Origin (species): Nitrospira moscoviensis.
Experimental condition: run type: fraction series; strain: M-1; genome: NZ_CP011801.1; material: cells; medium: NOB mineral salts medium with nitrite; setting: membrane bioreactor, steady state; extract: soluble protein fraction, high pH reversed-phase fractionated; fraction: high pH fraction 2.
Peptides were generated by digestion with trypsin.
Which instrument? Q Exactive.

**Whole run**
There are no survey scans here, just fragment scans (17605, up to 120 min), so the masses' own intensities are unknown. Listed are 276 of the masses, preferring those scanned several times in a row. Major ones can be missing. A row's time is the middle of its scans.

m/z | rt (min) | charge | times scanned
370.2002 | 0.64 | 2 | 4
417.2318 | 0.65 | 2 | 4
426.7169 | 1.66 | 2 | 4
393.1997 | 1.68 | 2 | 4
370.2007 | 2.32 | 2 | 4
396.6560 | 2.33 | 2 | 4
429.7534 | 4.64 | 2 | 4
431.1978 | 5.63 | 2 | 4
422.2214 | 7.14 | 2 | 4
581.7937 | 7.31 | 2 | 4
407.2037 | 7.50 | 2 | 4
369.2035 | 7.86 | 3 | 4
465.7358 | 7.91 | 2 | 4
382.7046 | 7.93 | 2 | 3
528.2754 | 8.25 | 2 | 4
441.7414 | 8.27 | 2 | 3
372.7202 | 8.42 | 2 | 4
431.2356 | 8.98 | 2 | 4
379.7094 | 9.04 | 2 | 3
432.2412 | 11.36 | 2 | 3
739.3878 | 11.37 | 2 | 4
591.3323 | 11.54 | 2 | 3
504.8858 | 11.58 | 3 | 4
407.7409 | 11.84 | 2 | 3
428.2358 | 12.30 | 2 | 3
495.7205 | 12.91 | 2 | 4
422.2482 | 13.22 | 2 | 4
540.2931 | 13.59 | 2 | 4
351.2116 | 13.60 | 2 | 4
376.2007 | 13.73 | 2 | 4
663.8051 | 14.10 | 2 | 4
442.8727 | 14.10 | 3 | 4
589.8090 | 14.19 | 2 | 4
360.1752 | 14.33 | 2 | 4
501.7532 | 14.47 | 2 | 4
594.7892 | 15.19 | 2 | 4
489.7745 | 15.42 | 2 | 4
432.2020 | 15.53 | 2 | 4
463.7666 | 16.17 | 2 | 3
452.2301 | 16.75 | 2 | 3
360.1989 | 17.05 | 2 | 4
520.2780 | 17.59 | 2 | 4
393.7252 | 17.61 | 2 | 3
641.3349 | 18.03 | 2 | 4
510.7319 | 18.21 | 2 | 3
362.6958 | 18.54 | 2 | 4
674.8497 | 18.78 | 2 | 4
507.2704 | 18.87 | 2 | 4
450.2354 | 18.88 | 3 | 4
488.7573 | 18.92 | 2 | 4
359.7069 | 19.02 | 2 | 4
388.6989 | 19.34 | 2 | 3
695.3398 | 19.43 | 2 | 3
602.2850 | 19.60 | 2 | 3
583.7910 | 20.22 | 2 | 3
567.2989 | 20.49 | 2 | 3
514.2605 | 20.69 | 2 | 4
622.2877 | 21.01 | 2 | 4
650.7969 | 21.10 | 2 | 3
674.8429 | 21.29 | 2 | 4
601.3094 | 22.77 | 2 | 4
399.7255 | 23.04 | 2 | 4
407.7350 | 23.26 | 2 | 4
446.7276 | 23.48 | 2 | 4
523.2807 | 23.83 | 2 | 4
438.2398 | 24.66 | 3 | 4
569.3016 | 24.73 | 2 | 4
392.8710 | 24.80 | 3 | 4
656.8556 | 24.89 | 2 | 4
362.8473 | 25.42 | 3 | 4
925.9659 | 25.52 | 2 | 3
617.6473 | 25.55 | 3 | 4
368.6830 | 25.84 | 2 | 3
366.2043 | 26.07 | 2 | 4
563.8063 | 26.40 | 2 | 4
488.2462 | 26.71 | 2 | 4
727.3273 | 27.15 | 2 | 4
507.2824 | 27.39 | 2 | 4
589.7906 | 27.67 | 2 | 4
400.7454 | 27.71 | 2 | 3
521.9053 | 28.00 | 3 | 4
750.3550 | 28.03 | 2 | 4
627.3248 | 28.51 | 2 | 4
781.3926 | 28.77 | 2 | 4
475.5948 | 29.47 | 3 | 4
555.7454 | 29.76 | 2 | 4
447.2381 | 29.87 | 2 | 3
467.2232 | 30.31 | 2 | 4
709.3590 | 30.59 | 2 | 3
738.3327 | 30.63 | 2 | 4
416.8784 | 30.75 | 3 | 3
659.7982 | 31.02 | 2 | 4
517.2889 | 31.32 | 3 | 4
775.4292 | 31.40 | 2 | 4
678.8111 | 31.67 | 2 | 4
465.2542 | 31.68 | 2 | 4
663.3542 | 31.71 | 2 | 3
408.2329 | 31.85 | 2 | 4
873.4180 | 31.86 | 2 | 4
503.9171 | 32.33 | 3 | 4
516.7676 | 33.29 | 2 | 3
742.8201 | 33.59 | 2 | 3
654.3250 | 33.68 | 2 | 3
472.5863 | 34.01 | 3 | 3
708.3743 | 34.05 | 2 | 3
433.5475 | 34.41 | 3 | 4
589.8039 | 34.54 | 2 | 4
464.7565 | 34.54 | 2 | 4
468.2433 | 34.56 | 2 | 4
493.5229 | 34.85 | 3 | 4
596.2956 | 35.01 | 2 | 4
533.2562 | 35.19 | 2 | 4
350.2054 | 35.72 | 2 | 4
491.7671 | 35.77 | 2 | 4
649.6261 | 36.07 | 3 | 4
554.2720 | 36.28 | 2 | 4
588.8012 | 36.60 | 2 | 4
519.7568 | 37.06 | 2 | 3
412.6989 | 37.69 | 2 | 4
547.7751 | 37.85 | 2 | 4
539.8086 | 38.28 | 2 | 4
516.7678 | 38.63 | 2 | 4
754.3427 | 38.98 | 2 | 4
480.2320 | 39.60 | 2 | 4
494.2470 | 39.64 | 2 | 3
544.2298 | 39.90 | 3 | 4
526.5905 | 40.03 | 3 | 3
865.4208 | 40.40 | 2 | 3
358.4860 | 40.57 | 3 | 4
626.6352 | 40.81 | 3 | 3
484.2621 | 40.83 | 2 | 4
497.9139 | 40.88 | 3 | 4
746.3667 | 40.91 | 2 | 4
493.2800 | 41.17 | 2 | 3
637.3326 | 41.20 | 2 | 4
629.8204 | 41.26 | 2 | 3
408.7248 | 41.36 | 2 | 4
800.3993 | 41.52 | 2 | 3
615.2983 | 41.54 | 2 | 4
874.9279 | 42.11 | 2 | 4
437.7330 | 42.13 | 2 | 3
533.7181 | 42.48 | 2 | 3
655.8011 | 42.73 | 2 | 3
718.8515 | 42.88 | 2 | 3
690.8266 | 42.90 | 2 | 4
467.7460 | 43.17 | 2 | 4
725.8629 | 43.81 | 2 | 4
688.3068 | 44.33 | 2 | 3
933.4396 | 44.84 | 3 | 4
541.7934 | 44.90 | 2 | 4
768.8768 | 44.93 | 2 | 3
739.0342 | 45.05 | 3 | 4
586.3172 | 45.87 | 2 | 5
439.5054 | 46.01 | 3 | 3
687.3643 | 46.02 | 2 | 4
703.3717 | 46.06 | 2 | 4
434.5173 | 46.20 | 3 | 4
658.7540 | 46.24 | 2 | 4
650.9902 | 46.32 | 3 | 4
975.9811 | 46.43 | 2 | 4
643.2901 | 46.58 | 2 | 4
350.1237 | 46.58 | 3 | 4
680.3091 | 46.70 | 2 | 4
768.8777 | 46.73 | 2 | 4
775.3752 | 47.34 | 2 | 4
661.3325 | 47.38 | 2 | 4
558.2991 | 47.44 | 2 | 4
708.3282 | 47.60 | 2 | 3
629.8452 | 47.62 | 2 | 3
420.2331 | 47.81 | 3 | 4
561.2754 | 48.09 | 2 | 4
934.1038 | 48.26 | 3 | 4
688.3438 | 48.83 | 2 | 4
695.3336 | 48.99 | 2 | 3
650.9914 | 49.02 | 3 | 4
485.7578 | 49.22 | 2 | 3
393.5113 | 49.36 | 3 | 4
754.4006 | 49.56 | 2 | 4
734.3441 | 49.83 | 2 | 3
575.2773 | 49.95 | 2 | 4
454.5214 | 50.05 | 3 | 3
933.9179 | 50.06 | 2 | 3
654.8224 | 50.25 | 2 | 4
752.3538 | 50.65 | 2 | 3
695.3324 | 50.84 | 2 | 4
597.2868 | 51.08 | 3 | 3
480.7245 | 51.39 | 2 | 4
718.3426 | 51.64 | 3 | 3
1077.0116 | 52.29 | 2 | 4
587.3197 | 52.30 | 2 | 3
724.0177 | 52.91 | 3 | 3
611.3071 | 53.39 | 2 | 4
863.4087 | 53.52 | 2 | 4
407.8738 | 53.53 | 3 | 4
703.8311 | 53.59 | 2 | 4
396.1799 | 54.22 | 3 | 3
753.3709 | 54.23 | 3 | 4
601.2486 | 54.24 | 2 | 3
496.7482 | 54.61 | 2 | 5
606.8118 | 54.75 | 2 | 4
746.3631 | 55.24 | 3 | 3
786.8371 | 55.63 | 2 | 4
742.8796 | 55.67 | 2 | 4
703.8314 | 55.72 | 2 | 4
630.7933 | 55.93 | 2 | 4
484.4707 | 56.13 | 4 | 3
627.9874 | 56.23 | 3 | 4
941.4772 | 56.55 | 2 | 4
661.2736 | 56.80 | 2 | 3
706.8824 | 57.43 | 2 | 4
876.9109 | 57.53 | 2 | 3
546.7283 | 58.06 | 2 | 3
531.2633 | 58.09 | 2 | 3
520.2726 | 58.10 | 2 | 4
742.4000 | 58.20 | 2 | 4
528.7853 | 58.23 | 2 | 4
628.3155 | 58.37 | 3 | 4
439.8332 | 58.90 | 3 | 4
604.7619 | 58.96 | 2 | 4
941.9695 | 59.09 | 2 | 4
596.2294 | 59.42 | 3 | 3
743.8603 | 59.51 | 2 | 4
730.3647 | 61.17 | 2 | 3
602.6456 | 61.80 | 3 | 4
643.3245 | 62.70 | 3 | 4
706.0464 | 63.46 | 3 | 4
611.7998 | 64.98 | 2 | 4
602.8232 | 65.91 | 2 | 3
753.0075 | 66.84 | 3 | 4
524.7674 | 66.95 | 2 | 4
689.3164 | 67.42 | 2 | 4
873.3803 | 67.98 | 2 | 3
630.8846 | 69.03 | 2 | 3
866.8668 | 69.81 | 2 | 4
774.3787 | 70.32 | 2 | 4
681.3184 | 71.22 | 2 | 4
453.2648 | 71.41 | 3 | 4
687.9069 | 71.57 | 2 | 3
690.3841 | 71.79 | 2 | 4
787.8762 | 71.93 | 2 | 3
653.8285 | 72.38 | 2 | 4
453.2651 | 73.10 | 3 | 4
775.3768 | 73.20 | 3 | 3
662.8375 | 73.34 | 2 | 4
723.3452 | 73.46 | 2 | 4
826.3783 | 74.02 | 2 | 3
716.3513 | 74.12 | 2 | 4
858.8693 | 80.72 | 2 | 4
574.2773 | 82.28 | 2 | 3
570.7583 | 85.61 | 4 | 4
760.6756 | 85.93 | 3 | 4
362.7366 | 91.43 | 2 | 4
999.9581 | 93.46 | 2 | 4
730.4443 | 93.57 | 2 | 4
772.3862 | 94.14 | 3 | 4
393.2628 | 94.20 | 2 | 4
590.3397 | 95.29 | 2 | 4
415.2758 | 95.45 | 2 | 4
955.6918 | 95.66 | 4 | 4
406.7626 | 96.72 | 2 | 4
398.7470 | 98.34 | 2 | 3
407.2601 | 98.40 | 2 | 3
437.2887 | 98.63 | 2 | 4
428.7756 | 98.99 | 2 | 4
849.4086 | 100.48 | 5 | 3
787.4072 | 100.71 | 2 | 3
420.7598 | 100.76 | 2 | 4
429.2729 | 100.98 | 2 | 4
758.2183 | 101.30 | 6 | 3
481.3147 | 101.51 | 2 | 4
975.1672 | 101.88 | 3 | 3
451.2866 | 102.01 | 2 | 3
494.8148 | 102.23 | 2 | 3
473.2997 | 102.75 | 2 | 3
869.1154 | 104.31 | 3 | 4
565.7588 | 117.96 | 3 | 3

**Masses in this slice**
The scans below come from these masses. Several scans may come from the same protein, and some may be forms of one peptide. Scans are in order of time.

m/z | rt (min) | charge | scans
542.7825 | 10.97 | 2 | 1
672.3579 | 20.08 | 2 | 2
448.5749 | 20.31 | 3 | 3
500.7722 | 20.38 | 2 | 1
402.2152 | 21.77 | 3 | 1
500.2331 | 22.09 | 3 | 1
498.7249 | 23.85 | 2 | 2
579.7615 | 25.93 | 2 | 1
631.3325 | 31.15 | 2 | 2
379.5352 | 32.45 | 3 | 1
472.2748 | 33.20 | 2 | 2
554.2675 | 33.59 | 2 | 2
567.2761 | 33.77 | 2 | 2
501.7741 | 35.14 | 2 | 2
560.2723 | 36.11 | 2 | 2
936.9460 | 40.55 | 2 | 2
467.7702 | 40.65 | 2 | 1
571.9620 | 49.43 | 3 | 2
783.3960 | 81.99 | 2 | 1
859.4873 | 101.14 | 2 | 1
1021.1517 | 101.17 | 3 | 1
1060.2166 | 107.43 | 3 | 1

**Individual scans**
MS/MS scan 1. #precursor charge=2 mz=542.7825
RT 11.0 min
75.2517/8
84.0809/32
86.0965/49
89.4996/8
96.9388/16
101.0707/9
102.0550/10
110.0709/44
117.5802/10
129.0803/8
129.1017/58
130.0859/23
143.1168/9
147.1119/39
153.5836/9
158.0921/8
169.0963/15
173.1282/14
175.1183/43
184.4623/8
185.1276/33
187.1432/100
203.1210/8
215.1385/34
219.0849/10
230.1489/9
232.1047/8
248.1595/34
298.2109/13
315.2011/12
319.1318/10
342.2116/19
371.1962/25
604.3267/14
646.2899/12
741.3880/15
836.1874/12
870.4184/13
Peak identities: 147.1119 = y1 +K | 248.1595 = y2 +T | 604.3267 = y5 +LNE | 741.3880 = y6 +H | 371.1962 = y6++ | 215.1385 = b2 +TL | 129.1017 = y1-H2O | 130.0859 = y1-NH3 | 230.1489 = y2-H2O | 187.1432 = a2 | 84.0809 = K-NH3 immonium | 86.0965 = L/I immonium | 102.0550 = E immonium | 110.0709 = H immonium
First choice: TLEHLNETK
Conf.: secure
From: GTP pyrophosphokinase (relA, A0A0K2GGB9)

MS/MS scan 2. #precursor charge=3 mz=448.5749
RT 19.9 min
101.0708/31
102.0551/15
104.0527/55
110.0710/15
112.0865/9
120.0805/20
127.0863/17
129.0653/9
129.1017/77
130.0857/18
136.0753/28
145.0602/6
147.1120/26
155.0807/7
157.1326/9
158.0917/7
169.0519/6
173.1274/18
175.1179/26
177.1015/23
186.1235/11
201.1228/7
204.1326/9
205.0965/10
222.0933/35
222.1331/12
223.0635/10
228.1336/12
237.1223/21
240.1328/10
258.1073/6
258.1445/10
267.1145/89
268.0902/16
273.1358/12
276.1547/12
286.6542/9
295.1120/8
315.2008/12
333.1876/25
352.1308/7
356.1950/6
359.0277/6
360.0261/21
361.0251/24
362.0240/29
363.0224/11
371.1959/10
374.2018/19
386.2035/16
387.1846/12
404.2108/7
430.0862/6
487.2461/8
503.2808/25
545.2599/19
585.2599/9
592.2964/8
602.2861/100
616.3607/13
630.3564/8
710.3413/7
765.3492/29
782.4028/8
Peak identities: 147.1120 = y1 +K | 276.1547 = y2 +E | 404.2108 = y3 +Q | 503.2808 = y4 +V | 616.3607 = y5 +I | 145.0602 = b2 +SG | 374.2018 = b4 +KT | 129.1017 = y1-H2O | 130.0857 = y1-NH3 | 258.1445 = y2-H2O | 386.2035 = y3-H2O | 387.1846 = y3-NH3 | 356.1950 = b4-H2O | 710.3413 = b7-H2O | 101.0708 = Q immonium | 102.0551 = E immonium
First choice: SGKTPEQIVQEK
Conf.: secure
From: Aspartyl/glutamyl-tRNA(Asn/Gln) amidotransferase subunit B (gatB, A0A0K2GFU3)

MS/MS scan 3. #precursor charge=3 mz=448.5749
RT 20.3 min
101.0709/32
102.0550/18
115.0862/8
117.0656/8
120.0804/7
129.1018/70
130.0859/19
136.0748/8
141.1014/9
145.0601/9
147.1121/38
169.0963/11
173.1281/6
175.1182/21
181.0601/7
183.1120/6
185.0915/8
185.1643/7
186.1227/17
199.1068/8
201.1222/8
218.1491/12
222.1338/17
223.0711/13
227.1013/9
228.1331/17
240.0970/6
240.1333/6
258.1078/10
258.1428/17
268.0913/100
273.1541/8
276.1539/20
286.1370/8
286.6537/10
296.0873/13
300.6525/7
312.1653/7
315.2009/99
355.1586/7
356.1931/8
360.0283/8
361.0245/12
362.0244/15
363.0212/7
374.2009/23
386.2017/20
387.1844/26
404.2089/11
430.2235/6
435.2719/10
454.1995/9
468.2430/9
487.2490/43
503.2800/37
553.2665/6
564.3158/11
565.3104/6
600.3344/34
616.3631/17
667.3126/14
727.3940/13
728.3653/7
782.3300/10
The same precursor as scan 2 and at about the same time. Shared peaks include scan 2's b2, b4, y1, y2, y3, y4 and y5.
Peak identities: 147.1121 = y1 +K | 276.1539 = y2 +E | 404.2089 = y3 +Q | 503.2800 = y4 +V | 616.3631 = y5 +I | 600.3344 = y10++ | 145.0601 = b2 +SG | 273.1541 = b3 +K | 374.2009 = b4 +T | 300.6525 = b6++ +PE | 129.1018 = y1-H2O | 130.0859 = y1-NH3 | 258.1428 = y2-H2O | 386.2017 = y3-H2O | 387.1844 = y3-NH3 | 727.3940 = y6-NH3 | 356.1931 = b4-H2O | 117.0656 = a2 | 355.1586 = internal-PEQ | 468.2430 = internal-PEQI | 101.0709 = Q immonium | 102.0550 = E immonium
First choice: SGKTPEQIVQEK
Conf.: secure
From: Aspartyl/glutamyl-tRNA(Asn/Gln) amidotransferase subunit B (gatB, A0A0K2GFU3)

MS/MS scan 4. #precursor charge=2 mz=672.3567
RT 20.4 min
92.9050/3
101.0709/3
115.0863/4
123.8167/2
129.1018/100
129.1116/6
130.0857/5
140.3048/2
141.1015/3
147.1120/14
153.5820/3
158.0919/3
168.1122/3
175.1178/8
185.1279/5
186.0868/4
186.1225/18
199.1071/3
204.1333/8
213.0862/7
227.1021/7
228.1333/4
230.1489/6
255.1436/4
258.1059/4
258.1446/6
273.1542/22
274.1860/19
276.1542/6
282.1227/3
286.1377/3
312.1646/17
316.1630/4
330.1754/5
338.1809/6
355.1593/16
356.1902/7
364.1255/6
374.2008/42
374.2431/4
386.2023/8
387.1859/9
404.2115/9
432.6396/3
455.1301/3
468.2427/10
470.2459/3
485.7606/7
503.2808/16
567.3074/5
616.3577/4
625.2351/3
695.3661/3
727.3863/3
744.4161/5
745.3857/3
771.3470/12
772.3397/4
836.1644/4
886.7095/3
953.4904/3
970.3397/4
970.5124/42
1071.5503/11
The same neutral mass as scan 2, in a different charge state and at about the same time. Shared peaks include scan 2's b4, y1, y2, y3, y4 and y5.
Peak identities: 147.1120 = y1 +K | 276.1542 = y2 +E | 404.2115 = y3 +Q | 503.2808 = y4 +V | 616.3577 = y5 +I | 744.4161 = y6 +Q | 970.5124 = y8 +PE | 485.7606 = y8++ | 1071.5503 = y9 +T | 273.1542 = b3 +SGK | 374.2008 = b4 +T | 129.1018 = y1-H2O | 130.0857 = y1-NH3 | 258.1446 = y2-H2O | 386.2023 = y3-H2O | 387.1859 = y3-NH3 | 727.3863 = y6-NH3 | 953.4904 = y8-NH3 | 255.1436 = b3-H2O | 356.1902 = b4-H2O | 355.1593 = internal-PEQ | 468.2427 = internal-PEQI | 567.3074 = internal-PEQIV | 695.3661 = internal-PEQIVQ | 101.0709 = Q immonium
First choice: SGKTPEQIVQEK
Conf.: secure
From: Aspartyl/glutamyl-tRNA(Asn/Gln) amidotransferase subunit B (gatB, A0A0K2GFU3)

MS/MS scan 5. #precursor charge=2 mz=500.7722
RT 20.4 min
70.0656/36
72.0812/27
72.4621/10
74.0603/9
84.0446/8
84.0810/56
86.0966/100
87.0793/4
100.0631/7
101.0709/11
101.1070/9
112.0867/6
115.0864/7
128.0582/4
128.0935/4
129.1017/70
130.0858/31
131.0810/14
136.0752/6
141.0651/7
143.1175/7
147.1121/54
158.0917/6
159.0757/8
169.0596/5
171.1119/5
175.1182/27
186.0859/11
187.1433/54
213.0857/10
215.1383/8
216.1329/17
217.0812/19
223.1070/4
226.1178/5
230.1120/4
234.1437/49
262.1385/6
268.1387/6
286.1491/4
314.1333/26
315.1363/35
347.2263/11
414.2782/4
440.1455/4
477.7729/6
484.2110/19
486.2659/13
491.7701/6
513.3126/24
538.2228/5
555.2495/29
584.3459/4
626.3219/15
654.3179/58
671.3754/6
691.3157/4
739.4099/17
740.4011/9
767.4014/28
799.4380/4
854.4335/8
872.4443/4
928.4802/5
Peak identities: 147.1121 = y1 +K | 234.1437 = y2 +S | 347.2263 = y3 +L | 268.1387 = b2 +(-17.03)-QR | 484.2110 = b4 +TD | 555.2495 = b5 +A | 654.3179 = b6 +V | 767.4014 = b7 +L | 854.4335 = b8 +S | 129.1017 = y1-H2O | 130.0858 = y1-NH3 | 216.1329 = y2-H2O | 215.1383 = y4-NH3++ | 538.2228 = b5-NH3 | 84.0446 = a1 | 626.3219 = a6 | 739.4099 = a7 | 491.7701 = precursor-H2O++ | 143.1175 = internal-AV-CO | 171.1119 = internal-AV | 217.0812 = internal-TD | 72.0812 = V immonium | 74.0603 = T immonium | 84.0810 = K-NH3 immonium | 86.0966 = L/I immonium | 101.0709 = Q immonium | 101.1070 = K immonium | 112.0867 = R-NH3 immonium
First choice: (-17.03)-QRTDAVLSK
Conf.: secure
From: Multidrug efflux system protein (NITMOv2_0025, A0A0K2G6J6)
Probable co-eluting peptide: TITEKEQSGPGVVR, 3+, precursor 500.94. Ions: 175.1182 = y1 | 584.3459 = y6 | 671.3754 = y7 | 799.4380 = y8 | 928.4802 = y9

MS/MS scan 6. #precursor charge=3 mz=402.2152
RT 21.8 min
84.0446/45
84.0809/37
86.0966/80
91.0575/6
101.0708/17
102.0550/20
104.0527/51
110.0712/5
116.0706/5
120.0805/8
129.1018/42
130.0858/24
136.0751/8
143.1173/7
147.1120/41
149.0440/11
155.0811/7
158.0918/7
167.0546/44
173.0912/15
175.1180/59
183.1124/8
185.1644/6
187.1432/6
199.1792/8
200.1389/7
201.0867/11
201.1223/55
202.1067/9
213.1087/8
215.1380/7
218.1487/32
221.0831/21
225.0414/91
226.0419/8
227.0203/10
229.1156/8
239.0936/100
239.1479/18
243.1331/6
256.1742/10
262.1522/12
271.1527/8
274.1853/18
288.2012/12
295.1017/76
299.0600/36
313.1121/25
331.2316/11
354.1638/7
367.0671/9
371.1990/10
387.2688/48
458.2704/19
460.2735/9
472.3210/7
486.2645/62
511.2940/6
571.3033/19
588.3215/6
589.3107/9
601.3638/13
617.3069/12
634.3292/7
Peak identities: 147.1120 = y1 +K | 218.1487 = y2 +A | 331.2316 = y3 +L | 460.2735 = y4 +E | 256.1742 = b2 +VR | 486.2645 = b4 +TE | 617.3069 = b5 +M | 129.1018 = y1-H2O | 130.0858 = y1-NH3 | 200.1389 = y2-H2O | 201.1223 = y2-NH3 | 571.3033 = y5-NH3 | 239.1479 = b2-NH3 | 120.0805 = b2-NH3++ | 458.2704 = a4 | 589.3107 = a5 | 84.0446 = E-H2O immonium | 84.0809 = K-NH3 immonium | 86.0966 = L/I immonium | 101.0708 = Q immonium | 102.0550 = E immonium | 104.0527 = M immonium
First choice: VRTEMQELAK
Conf.: secure
From: Multidrug efflux system protein (NITMOv2_0025, A0A0K2G6J6)

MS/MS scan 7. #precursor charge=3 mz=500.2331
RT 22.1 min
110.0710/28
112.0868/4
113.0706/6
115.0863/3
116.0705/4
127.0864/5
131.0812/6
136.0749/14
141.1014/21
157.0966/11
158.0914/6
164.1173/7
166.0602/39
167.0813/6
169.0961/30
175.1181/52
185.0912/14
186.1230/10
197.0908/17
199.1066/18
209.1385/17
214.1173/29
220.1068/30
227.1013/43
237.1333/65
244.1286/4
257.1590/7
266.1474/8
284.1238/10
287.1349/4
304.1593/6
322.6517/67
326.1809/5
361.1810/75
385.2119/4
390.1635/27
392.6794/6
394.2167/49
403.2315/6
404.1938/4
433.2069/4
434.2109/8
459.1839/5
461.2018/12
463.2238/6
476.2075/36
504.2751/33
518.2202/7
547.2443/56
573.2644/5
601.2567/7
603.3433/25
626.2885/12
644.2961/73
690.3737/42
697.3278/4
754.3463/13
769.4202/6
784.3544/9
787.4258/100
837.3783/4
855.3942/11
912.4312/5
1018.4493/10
Peak identities: 175.1181 = y1 +R | 304.1593 = y2 +E | 361.1810 = y3 +G | 476.2075 = y4 +D | 547.2443 = y5 +A | 644.2961 = y6 +P | 322.6517 = y6++ | 237.1333 = b2 +VH | 463.2238 = b4 +PE | 626.2885 = b5 +Y | 697.3278 = b6 +A | 754.3463 = b7 +G | 855.3942 = b8 +T | 158.0914 = y1-NH3 | 287.1349 = y2-NH3 | 459.1839 = y4-NH3 | 784.3544 = y8-H2O | 392.6794 = y8-H2O++ | 1018.4493 = y10-H2O | 837.3783 = b8-H2O | 209.1385 = a2 | 141.1014 = internal-PA-CO | 169.0961 = internal-PA | 199.1066 = internal-TP | 227.1013 = internal-PE | 284.1238 = internal-PAD | 390.1635 = internal-PEY | 461.2018 = internal-PEYA | 518.2202 = internal-PEYAG | 110.0710 = H immonium | 112.0868 = R-NH3 immonium | 136.0749 = Y immonium
First choice: VHPEYAGTPADGER
Conf.: secure
From: Multidrug efflux system protein (NITMOv2_0025, A0A0K2G6J6)
Probable co-eluting peptide: VNPSVTVER, 2+, precursor 500.77. Ions: 214.1173 = b2 | 504.2751 = y4 | 603.3433 = y5 | 690.3737 = y6 | 787.4258 = y7

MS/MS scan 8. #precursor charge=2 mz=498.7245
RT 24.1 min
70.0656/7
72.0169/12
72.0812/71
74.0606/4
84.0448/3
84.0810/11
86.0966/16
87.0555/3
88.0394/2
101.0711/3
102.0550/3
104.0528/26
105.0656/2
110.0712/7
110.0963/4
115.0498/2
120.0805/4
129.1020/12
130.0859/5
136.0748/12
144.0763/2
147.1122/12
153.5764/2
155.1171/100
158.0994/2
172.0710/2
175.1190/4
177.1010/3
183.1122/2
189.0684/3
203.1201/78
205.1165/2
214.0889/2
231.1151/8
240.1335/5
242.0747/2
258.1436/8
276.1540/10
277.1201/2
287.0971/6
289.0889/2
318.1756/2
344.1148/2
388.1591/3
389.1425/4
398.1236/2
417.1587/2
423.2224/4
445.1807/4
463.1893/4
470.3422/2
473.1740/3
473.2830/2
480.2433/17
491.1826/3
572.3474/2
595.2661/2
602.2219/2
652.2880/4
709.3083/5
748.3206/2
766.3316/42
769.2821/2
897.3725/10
Peak identities: 147.1122 = y1 +K | 276.1540 = y2 +E | 423.2224 = y3 +F | 480.2433 = y4 +G | 595.2661 = y5 +D | 652.2880 = y6 +G | 709.3083 = y7 +G | 766.3316 = y8 +G | 897.3725 = y9 +M | 231.1151 = b2 +VM | 129.1020 = y1-H2O | 130.0859 = y1-NH3 | 258.1436 = y2-H2O | 748.3206 = y8-H2O | 203.1201 = a2 | 87.0555 = internal-GG-CO | 115.0498 = internal-GG | 172.0710 = internal-GGG | 189.0684 = internal-MG | 287.0971 = internal-GGGD | 72.0812 = V immonium | 84.0448 = E-H2O immonium | 84.0810 = K-NH3 immonium | 88.0394 = D immonium | 102.0550 = E immonium | 104.0528 = M immonium | 120.0805 = F immonium
First choice: VMGGGDGFEK
Conf.: secure
From: Uncharacterized protein (NITMOv2_0181, A0A0K2G6M2)

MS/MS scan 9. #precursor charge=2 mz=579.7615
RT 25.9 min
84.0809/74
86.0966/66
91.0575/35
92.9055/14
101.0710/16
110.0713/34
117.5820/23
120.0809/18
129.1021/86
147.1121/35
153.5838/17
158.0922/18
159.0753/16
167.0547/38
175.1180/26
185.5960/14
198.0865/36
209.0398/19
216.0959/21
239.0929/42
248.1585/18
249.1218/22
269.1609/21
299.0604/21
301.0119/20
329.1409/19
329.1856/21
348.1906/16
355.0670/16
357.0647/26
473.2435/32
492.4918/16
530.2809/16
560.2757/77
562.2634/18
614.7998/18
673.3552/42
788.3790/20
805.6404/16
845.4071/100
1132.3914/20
Peak identities: no ion series assigned
First choice: none found

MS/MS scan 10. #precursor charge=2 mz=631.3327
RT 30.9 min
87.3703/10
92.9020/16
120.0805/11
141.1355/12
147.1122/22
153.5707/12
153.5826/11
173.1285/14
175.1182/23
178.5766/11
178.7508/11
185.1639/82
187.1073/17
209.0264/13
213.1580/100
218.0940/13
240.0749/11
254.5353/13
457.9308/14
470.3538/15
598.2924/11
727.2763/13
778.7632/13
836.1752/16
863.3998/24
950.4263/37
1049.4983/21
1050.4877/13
Peak identities: 147.1122 = y1 +K | 863.3998 = y8 | 950.4263 = y9 +S | 1049.4983 = y10 +V | 213.1580 = b2 +VL | 185.1639 = a2 | 187.1073 = internal-VS
First choice: VLVSGSDDQTIK
Conf.: probable
From: Uncharacterized protein (NITMOv2_3628, A0A0K2GGD6)

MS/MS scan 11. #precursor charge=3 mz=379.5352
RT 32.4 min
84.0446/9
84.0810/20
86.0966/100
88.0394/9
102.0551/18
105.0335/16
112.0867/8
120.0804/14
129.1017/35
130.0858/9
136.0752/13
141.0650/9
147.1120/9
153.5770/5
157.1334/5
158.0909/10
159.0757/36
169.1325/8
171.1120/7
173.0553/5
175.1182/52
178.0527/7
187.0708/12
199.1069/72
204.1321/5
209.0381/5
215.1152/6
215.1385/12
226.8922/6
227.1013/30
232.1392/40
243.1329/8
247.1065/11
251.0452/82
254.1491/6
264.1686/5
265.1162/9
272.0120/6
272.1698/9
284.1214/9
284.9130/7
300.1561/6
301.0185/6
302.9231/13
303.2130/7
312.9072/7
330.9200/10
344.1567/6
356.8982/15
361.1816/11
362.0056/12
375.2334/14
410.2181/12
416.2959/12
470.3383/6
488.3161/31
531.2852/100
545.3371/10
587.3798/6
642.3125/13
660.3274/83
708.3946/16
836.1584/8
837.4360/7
Peak identities: 175.1182 = y1 +R | 303.2130 = y2 +K | 416.2959 = y3 +I | 545.3371 = y4 +E | 708.3946 = y5 +Y | 837.4360 = y6 +E | 187.0708 = b2 +DA | 300.1561 = b3 +I | 158.0909 = y1-NH3 | 264.1686 = y4-H2O++ | 410.2181 = y6-H2O++ | 88.0394 = a1 | 159.0757 = a2 | 84.0446 = E-H2O immonium | 84.0810 = K-NH3 immonium | 86.0966 = L/I immonium | 102.0551 = E immonium | 112.0867 = R-NH3 immonium | 136.0752 = Y immonium
First choice: DAIEYEIKR
Conf.: secure
From: Aspartyl/glutamyl-tRNA(Asn/Gln) amidotransferase subunit B (gatB, A0A0K2GFU3)

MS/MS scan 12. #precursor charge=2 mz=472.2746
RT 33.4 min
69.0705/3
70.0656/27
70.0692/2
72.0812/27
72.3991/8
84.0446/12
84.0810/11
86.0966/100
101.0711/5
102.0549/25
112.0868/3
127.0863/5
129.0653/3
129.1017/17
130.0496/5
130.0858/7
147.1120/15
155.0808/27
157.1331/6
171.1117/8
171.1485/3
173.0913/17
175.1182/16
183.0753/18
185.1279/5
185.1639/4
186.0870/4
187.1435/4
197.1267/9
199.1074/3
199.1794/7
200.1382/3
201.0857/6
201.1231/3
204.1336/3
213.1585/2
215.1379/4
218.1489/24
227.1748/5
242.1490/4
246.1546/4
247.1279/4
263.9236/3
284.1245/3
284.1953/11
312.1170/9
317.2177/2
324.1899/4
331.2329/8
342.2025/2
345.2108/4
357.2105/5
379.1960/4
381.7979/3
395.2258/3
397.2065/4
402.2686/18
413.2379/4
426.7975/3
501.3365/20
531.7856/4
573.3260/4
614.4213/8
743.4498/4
Peak identities: 147.1120 = y1 +K | 218.1489 = y2 +A | 331.2329 = y3 +I | 402.2686 = y4 +A | 501.3365 = y5 +V | 614.4213 = y6 +I | 201.0857 = b2 +EA | 129.1017 = y1-H2O | 130.0858 = y1-NH3 | 200.1382 = y2-H2O | 201.1231 = y2-NH3 | 183.0753 = b2-H2O | 312.1170 = b3-H2O | 102.0549 = a1 | 173.0913 = a2 | 157.1331 = internal-AI-CO | 171.1117 = internal-VA | 185.1279 = internal-AI | 185.1639 = internal-IV-CO | 213.1585 = internal-IV | 284.1953 = internal-IVA | 324.1899 = internal-EIV-H2O | 342.2025 = internal-EIV | 413.2379 = internal-AEIV | 72.0812 = V immonium | 84.0446 = E-H2O immonium | 84.0810 = K-NH3 immonium | 86.0966 = L/I immonium
First choice: EAEIVAIAK
Conf.: secure
From: Glutamine--fructose-6-phosphate aminotransferase [isomerizing] (glmS, A0A0K2GGT3)

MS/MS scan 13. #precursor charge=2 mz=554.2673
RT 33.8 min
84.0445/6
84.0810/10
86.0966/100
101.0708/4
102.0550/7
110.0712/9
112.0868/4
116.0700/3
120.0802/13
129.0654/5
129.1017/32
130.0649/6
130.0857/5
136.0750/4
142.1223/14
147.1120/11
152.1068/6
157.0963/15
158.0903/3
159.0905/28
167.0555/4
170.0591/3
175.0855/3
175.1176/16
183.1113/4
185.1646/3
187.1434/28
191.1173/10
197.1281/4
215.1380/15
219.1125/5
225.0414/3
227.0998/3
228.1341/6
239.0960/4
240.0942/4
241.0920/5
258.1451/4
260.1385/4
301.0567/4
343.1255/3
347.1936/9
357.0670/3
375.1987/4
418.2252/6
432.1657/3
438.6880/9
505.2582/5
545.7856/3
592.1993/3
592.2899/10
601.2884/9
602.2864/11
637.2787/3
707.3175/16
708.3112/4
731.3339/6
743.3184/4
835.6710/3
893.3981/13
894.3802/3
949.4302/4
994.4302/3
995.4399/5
Peak identities: 147.1120 = y1 +K | 347.1936 = y3 +AE | 418.2252 = y4 +A | 505.2582 = y5 +S | 592.2899 = y6 +S | 707.3175 = y7 +D | 893.3981 = y8 +W | 215.1380 = b2 +IT | 129.1017 = y1-H2O | 130.0857 = y1-NH3 | 258.1451 = y2-H2O | 438.6880 = y8-NH3++ | 197.1281 = b2-H2O | 187.1434 = a2 | 84.0445 = E-H2O immonium | 84.0810 = K-NH3 immonium | 86.0966 = L/I immonium | 102.0550 = E immonium | 159.0905 = W immonium
First choice: ITWDSSAAEK
Conf.: secure
From: Glutamine--fructose-6-phosphate aminotransferase [isomerizing] (glmS, A0A0K2GGT3)

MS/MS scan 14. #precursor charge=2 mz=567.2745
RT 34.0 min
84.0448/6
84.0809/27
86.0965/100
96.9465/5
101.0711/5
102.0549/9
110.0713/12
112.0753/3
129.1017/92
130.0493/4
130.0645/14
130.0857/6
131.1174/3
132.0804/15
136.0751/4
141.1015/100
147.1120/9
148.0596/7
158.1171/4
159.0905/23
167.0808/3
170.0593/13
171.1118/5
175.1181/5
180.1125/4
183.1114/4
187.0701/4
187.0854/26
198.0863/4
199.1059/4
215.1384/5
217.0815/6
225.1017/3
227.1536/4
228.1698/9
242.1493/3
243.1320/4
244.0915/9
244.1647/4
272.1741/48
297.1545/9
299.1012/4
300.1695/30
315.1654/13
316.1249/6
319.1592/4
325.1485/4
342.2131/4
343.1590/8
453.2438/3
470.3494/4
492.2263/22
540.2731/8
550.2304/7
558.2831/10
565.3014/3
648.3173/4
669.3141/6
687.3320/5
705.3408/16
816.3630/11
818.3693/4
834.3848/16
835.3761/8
Peak identities: 148.0596 = y1 +E | 492.2263 = y4 +KSE | 648.3173 = y6 +GV | 705.3408 = y7 +G | 834.3848 = y8 +E | 300.1695 = b2 +LW | 130.0493 = y1-H2O | 687.3320 = y7-H2O | 816.3630 = y8-H2O | 272.1741 = a2 | 244.0915 = internal-EGG | 342.2131 = internal-GGVK | 343.1590 = internal-EGGV | 84.0448 = E-H2O immonium | 84.0809 = K-NH3 immonium | 86.0965 = L/I immonium | 102.0549 = E immonium | 159.0905 = W immonium
First choice: LWEGGVKSEE
Conf.: secure
From: Uncharacterized protein (NITMOv2_3628, A0A0K2GGD6)

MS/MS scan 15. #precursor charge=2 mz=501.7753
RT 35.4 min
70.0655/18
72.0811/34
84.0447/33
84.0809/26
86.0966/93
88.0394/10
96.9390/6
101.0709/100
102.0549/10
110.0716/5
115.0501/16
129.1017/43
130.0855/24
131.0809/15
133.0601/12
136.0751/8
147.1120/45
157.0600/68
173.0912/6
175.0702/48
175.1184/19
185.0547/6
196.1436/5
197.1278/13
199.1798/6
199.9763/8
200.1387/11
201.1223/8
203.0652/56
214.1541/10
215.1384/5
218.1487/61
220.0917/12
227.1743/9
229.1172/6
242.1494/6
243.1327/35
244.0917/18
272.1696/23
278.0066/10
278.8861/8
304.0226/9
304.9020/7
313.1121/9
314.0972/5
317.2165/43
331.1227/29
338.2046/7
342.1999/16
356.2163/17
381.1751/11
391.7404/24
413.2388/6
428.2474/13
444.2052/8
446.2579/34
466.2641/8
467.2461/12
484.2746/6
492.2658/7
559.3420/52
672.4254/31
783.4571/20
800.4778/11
Peak identities: 147.1120 = y1 +K | 218.1487 = y2 +A | 317.2165 = y3 +V | 446.2579 = y4 +E | 559.3420 = y5 +L | 672.4254 = y6 +L | 800.4778 = y7 +Q | 203.0652 = b2 +SD | 331.1227 = b3 +Q | 444.2052 = b4 +L | 129.1017 = y1-H2O | 130.0855 = y1-NH3 | 200.1387 = y2-H2O | 201.1223 = y2-NH3 | 428.2474 = y4-H2O | 783.4571 = y7-NH3 | 391.7404 = y7-H2O++ | 185.0547 = b2-H2O | 313.1121 = b3-H2O | 314.0972 = b3-NH3 | 175.0702 = a2 | 199.1798 = internal-LL-CO | 214.1541 = internal-QL-CO | 215.1384 = internal-LE-CO | 227.1743 = internal-LL | 229.1172 = internal-EV | 242.1494 = internal-QL | 243.1327 = internal-LE | 244.0917 = internal-DQ | 338.2046 = internal-LLE-H2O | 342.1999 = internal-LEV | 356.2163 = internal-LLE | 413.2388 = internal-LEVA | 484.2746 = internal-QLLE | 72.0811 = V immonium | 84.0447 = E-H2O immonium | 84.0809 = K-NH3 immonium | 86.0966 = L/I immonium | 88.0394 = D immonium | 101.0709 = Q immonium | 102.0549 = E immonium
First choice: SDQLLEVAK
Conf.: secure
From: GTP pyrophosphokinase (relA, A0A0K2GGB9)

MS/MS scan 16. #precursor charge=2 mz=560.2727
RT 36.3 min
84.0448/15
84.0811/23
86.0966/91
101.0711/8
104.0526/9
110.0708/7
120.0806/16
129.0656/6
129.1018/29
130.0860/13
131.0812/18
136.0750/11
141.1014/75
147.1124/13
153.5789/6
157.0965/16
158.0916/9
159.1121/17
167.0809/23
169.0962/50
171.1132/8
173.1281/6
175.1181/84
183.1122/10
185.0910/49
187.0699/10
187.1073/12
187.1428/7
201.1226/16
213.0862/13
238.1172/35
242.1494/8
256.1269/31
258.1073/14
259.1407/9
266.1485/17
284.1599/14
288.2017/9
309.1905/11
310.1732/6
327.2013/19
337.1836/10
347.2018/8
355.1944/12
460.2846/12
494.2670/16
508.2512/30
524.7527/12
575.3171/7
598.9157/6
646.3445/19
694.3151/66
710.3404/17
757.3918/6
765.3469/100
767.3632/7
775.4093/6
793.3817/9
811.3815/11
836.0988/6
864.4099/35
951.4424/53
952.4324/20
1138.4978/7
Peak identities: 175.1181 = y1 +R | 508.2512 = y4 +AFD | 694.3151 = y6 +GE | 765.3469 = y7 +A | 864.4099 = y8 +V | 951.4424 = y9 +S | 524.7527 = y10++ +P | 169.0962 = b2 +AP | 256.1269 = b3 +S | 355.1944 = b4 +V | 158.0916 = y1-NH3 | 238.1172 = b3-H2O | 337.1836 = b4-H2O | 141.1014 = a2 | 327.2013 = a4 | 101.0711 = internal-AG-CO | 129.0656 = internal-AG | 157.0965 = internal-PS-CO | 159.1121 = internal-SV-CO | 167.0809 = internal-PS-H2O | 171.1132 = internal-VA | 185.0910 = internal-PS | 187.0699 = internal-GE | 187.1073 = internal-SV | 258.1073 = internal-AGE | 266.1485 = internal-PSV-H2O | 284.1599 = internal-PSV | 84.0448 = E-H2O immonium | 120.0806 = F immonium
First choice: APSVAGEAFDR
Conf.: secure
From: Stress-induced protein (NITMOv2_2080, A0A0K2GD28)

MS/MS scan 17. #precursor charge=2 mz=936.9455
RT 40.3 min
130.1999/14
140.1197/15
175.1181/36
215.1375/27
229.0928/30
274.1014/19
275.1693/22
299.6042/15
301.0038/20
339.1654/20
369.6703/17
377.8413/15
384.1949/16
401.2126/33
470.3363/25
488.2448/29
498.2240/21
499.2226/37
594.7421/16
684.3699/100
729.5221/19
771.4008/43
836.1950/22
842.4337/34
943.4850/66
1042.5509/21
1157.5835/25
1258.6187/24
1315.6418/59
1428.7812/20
Peak identities: 175.1181 = y1 +R | 401.2126 = y3 +PE | 488.2448 = y4 +S | 684.3699 = y6 +PV | 771.4008 = y7 +S | 842.4337 = y8 +A | 943.4850 = y9 +T | 1042.5509 = y10 +V | 1157.5835 = y11 +D | 1258.6187 = y12 +T | 1315.6418 = y13 +G | 339.1654 = b3-H2O | 215.1375 = a2 | 229.0928 = internal-NN | 274.1014 = internal-GTD
First choice: ELNNSGTDVTASPVSPER
Conf.: secure
From: Aspartyl/glutamyl-tRNA(Asn/Gln) amidotransferase subunit B (gatB, A0A0K2GFU3)

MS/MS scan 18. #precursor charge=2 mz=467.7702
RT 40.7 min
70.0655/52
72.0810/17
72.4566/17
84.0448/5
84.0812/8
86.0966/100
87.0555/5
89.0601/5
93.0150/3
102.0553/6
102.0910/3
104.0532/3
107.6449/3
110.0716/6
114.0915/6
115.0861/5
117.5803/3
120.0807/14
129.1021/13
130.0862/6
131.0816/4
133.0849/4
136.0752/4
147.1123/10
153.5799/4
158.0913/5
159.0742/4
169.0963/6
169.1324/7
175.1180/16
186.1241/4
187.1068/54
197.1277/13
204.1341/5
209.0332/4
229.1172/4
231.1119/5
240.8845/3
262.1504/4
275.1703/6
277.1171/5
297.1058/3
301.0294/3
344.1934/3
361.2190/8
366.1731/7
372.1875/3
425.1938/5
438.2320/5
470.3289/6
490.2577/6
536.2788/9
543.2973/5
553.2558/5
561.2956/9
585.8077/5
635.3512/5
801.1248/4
Peak identities: 187.1068 = y2 +PA | 229.1172 = b2 +EV | 366.1731 = b3 +H | 536.2788 = b5 +VA | 635.3512 = b6 +V | 169.0963 = y2-H2O | 102.0553 = a1 | 70.0655 = P immonium | 72.0810 = V immonium | 84.0448 = E-H2O immonium | 86.0966 = L/I immonium | 110.0716 = H immonium
First choice: EVHVAVIPA
Conf.: favoured
Alternatives: VEHVAVIPA, outside chance
From: YjbQ family protein (NITMOv2_1982, A0A0K2GC28), if the peptide is right

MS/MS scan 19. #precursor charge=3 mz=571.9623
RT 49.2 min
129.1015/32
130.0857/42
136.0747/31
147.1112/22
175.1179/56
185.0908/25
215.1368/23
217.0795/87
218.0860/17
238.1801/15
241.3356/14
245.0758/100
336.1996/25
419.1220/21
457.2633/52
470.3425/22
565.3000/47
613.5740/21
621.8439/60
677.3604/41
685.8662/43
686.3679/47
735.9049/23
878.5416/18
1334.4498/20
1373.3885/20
Peak identities: 175.1179 = y1 +R | 336.1996 = y6++ | 457.2633 = y8++ +IE | 565.3000 = y10++ +TD | 621.8439 = y11++ +L | 685.8662 = y12++ +Q | 245.0758 = b2 +DE | 677.3604 = y12-NH3++ | 217.0795 = a2 | 215.1368 = internal-LT | 686.3679 = y12++ 13C
First choice: DEVQLTDIEGRPVSR
Conf.: secure
From: Glutamine--fructose-6-phosphate aminotransferase [isomerizing] (glmS, A0A0K2GGT3)

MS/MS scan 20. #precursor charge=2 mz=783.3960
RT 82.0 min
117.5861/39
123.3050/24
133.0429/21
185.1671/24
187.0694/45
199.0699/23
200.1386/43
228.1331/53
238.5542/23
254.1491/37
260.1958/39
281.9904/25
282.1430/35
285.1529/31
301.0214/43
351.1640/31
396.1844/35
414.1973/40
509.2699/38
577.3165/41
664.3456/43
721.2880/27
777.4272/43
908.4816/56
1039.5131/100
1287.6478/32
Peak identities: 260.1958 = y2 +IK | 577.3165 = y5 +TSE | 664.3456 = y6 +S | 777.4272 = y7 +I | 908.4816 = y8 +M | 1039.5131 = y9 +M | 187.0694 = b2 +EG | 414.1973 = b4 +IN | 282.1430 = b3-H2O | 396.1844 = b4-H2O | 509.2699 = b5-H2O | 200.1386 = internal-IN-CO | 228.1331 = internal-IN | 285.1529 = internal-GIN
First choice: EGINIMMISTSEIK
Conf.: secure
From: Aspartokinase (lysC, A0A0K2GIY5)

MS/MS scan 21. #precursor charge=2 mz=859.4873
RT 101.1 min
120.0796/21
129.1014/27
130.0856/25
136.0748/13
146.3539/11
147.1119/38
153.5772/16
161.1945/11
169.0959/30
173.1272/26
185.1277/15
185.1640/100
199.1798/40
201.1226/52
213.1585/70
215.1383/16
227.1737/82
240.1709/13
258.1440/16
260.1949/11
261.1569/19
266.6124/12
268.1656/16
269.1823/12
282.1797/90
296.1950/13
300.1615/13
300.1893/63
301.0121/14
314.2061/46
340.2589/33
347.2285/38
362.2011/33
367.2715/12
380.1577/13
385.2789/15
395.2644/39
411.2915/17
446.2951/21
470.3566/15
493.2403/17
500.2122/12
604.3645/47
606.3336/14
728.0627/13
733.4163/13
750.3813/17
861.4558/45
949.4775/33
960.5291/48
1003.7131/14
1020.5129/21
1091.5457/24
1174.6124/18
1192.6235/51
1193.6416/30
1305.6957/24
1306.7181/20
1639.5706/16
Peak identities: 147.1119 = y1 +K | 260.1949 = y2 +L | 347.2285 = y3 +S | 446.2951 = y4 +V | 604.3645 = y6 +GT | 861.4558 = y8 +EQ | 960.5291 = y9 +V | 1192.6235 = y11 +TM | 1305.6957 = y12 +L | 213.1585 = b2 +LV | 300.1893 = b3 +S | 129.1014 = y1-H2O | 130.0856 = y1-NH3 | 1174.6124 = y11-H2O | 282.1797 = b3-H2O | 395.2644 = b4-H2O | 185.1640 = a2 | 173.1272 = internal-SL-CO | 199.1798 = internal-LL-CO | 201.1226 = internal-SL | 215.1383 = internal-LT | 227.1737 = internal-LL | 258.1440 = internal-GTV | 296.1950 = internal-SLL-H2O | 314.2061 = internal-SLL
First choice: LVSLLTMVEQGTVSLK
Conf.: secure
From: Aspartyl/glutamyl-tRNA(Asn/Gln) amidotransferase subunit B (gatB, A0A0K2GFU3)

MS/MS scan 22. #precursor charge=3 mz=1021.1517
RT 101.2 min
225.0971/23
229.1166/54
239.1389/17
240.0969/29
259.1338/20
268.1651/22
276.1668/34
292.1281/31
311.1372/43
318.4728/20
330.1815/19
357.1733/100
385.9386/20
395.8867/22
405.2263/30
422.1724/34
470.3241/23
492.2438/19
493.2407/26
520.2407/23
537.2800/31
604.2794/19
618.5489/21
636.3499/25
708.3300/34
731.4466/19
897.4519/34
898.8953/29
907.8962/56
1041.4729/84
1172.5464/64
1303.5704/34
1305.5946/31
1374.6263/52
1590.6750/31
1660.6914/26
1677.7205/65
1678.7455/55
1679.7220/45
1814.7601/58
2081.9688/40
Peak identities: 276.1668 = y2 +TR | 537.2800 = y4 +FN | 636.3499 = y5 +V | 897.4519 = y7 +NF | 1172.5464 = y10 +SGM | 1303.5704 = y11 +M | 1374.6263 = y12 +A | 1590.6750 = y14 +TD | 1677.7205 = y15 +S | 1814.7601 = y16 +H | 907.8962 = y16++ | 2081.9688 = y19 +PAV | 1041.4729 = y19++ | 229.1166 = b2 +VE | 357.1733 = b3 +Q | 520.2407 = b4 +Y | 259.1338 = y2-NH3 | 1660.6914 = y15-NH3 | 898.8953 = y16-H2O++ | 492.2438 = a4 | 225.0971 = internal-HS | 268.1651 = internal-PAV | 292.1281 = internal-QY | 311.1372 = internal-YF
First choice: VEQYFLSIPAVHSTDAMSGMNFVFNTR
Conf.: secure
From: Multidrug efflux system protein (NITMOv2_0025, A0A0K2G6J6)

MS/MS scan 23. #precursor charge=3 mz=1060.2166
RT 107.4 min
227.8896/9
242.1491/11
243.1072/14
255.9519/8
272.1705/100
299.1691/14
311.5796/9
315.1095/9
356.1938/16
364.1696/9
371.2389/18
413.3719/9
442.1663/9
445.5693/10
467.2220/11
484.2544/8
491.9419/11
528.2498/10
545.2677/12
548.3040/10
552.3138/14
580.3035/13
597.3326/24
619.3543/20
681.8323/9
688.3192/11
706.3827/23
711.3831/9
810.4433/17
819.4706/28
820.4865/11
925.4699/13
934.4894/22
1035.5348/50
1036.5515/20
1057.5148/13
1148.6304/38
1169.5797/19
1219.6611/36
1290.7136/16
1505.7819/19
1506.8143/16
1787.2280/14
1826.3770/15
Peak identities: 272.1705 = y2 +PR | 371.2389 = y3 +V | 619.3543 = y5 +FT | 706.3827 = y6 +S | 819.4706 = y7 +L | 934.4894 = y8 +D | 1035.5348 = y9 +T | 1148.6304 = y10 +L | 1219.6611 = y11 +A | 1290.7136 = y12 +A | 1505.7819 = y14 +SQ | 299.1691 = b3 +VAQ | 484.2544 = b5 +AN | 597.3326 = b6 +I | 711.3831 = b7 +N | 810.4433 = b8 +V | 925.4699 = b9 +D | 1169.5797 = b11 +MI | 467.2220 = b5-NH3 | 580.3035 = b6-NH3 | 242.1491 = internal-IQ | 243.1072 = internal-QN | 356.1938 = internal-IQN
First choice: VAQANINVDMIIQNM(+15.99)SQAALTDLSFTVPR picked at isotope +2
Conf.: favoured
Alternatives: VAQANINVDM(+15.99)IIQNMSQAALTDLSFTVPR picked at isotope +2, outside chance
From: Aspartokinase (lysC, A0A0K2GIY5)

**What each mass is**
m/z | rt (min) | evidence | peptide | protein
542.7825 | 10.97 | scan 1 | TLEHLNETK | relA
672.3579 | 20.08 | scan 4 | SGKTPEQIVQEK | gatB
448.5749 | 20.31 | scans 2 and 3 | SGKTPEQIVQEK | gatB
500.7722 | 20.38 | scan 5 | (-17.03)-QRTDAVLSK | Multidrug efflux system protein (A0A0K2G6J6)
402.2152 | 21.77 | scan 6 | VRTEMQELAK | Multidrug efflux system protein (A0A0K2G6J6)
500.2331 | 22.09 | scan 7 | VHPEYAGTPADGER | Multidrug efflux system protein (A0A0K2G6J6)
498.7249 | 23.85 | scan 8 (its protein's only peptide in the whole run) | VMGGGDGFEK | Uncharacterized protein (A0A0K2G6M2) (rests on one peptide)
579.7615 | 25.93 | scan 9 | unassigned | -
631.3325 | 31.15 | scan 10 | VLVSGSDDQTIK | Uncharacterized protein (A0A0K2GGD6)
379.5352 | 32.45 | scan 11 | DAIEYEIKR | gatB
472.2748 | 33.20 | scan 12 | EAEIVAIAK | glmS
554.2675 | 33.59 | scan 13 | ITWDSSAAEK | glmS
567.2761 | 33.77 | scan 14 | LWEGGVKSEE | Uncharacterized protein (A0A0K2GGD6)
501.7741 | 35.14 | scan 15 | SDQLLEVAK | relA
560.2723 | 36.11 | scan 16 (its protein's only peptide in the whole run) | APSVAGEAFDR | Stress-induced protein (A0A0K2GD28) (rests on one peptide)
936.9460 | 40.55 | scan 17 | ELNNSGTDVTASPVSPER | gatB
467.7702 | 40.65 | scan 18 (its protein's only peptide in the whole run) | EVHVAVIPA (uncertain) | YjbQ family protein (A0A0K2GC28), if the peptide is right (rests on one peptide)
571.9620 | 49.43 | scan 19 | DEVQLTDIEGRPVSR | glmS
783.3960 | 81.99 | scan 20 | EGINIMMISTSEIK | lysC
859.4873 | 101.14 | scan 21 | LVSLLTMVEQGTVSLK | gatB
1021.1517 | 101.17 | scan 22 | VEQYFLSIPAVHSTDAMSGMNFVFNTR | Multidrug efflux system protein (A0A0K2G6J6)
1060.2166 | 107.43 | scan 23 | VAQANINVDMIIQNM(+15.99)SQAALTDLSFTVPR picked at isotope +2 (site uncertain) | lysC

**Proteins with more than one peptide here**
- Scans 1 and 15: 2 peptides of GTP pyrophosphokinase (relA, A0A0K2GGB9). These scans cover residues 151-159 and 511-519 of its 726 residues.
- Scans 2, 3, 4, 11, 17 and 21: 4 peptides of Aspartyl/glutamyl-tRNA(Asn/Gln) amidotransferase subunit B (gatB, A0A0K2GFU3). These scans cover residues 224-232, 353-386 and 398-409 of its 476 residues.
- Scans 5, 6, 7 and 22: 4 peptides of Multidrug efflux system protein (NITMOv2_0025, A0A0K2G6J6). These scans cover residues 308-317, 583-618 and 1071-1084 of its 1084 residues.
- Scans 10 and 14: 2 peptides of Uncharacterized protein (NITMOv2_3628, A0A0K2GGD6). These scans cover residues 303-314 and 357-366 of its 366 residues.
- Scans 12, 13 and 19: 3 peptides of Glutamine--fructose-6-phosphate aminotransferase [isomerizing] (glmS, A0A0K2GGT3). These scans cover residues 217-231, 236-245 and 452-460 of its 609 residues.
- Scans 20 and 23: 2 peptides of Aspartokinase (lysC, A0A0K2GIY5). These scans cover residues 283-311 and 366-379 of its 406 residues.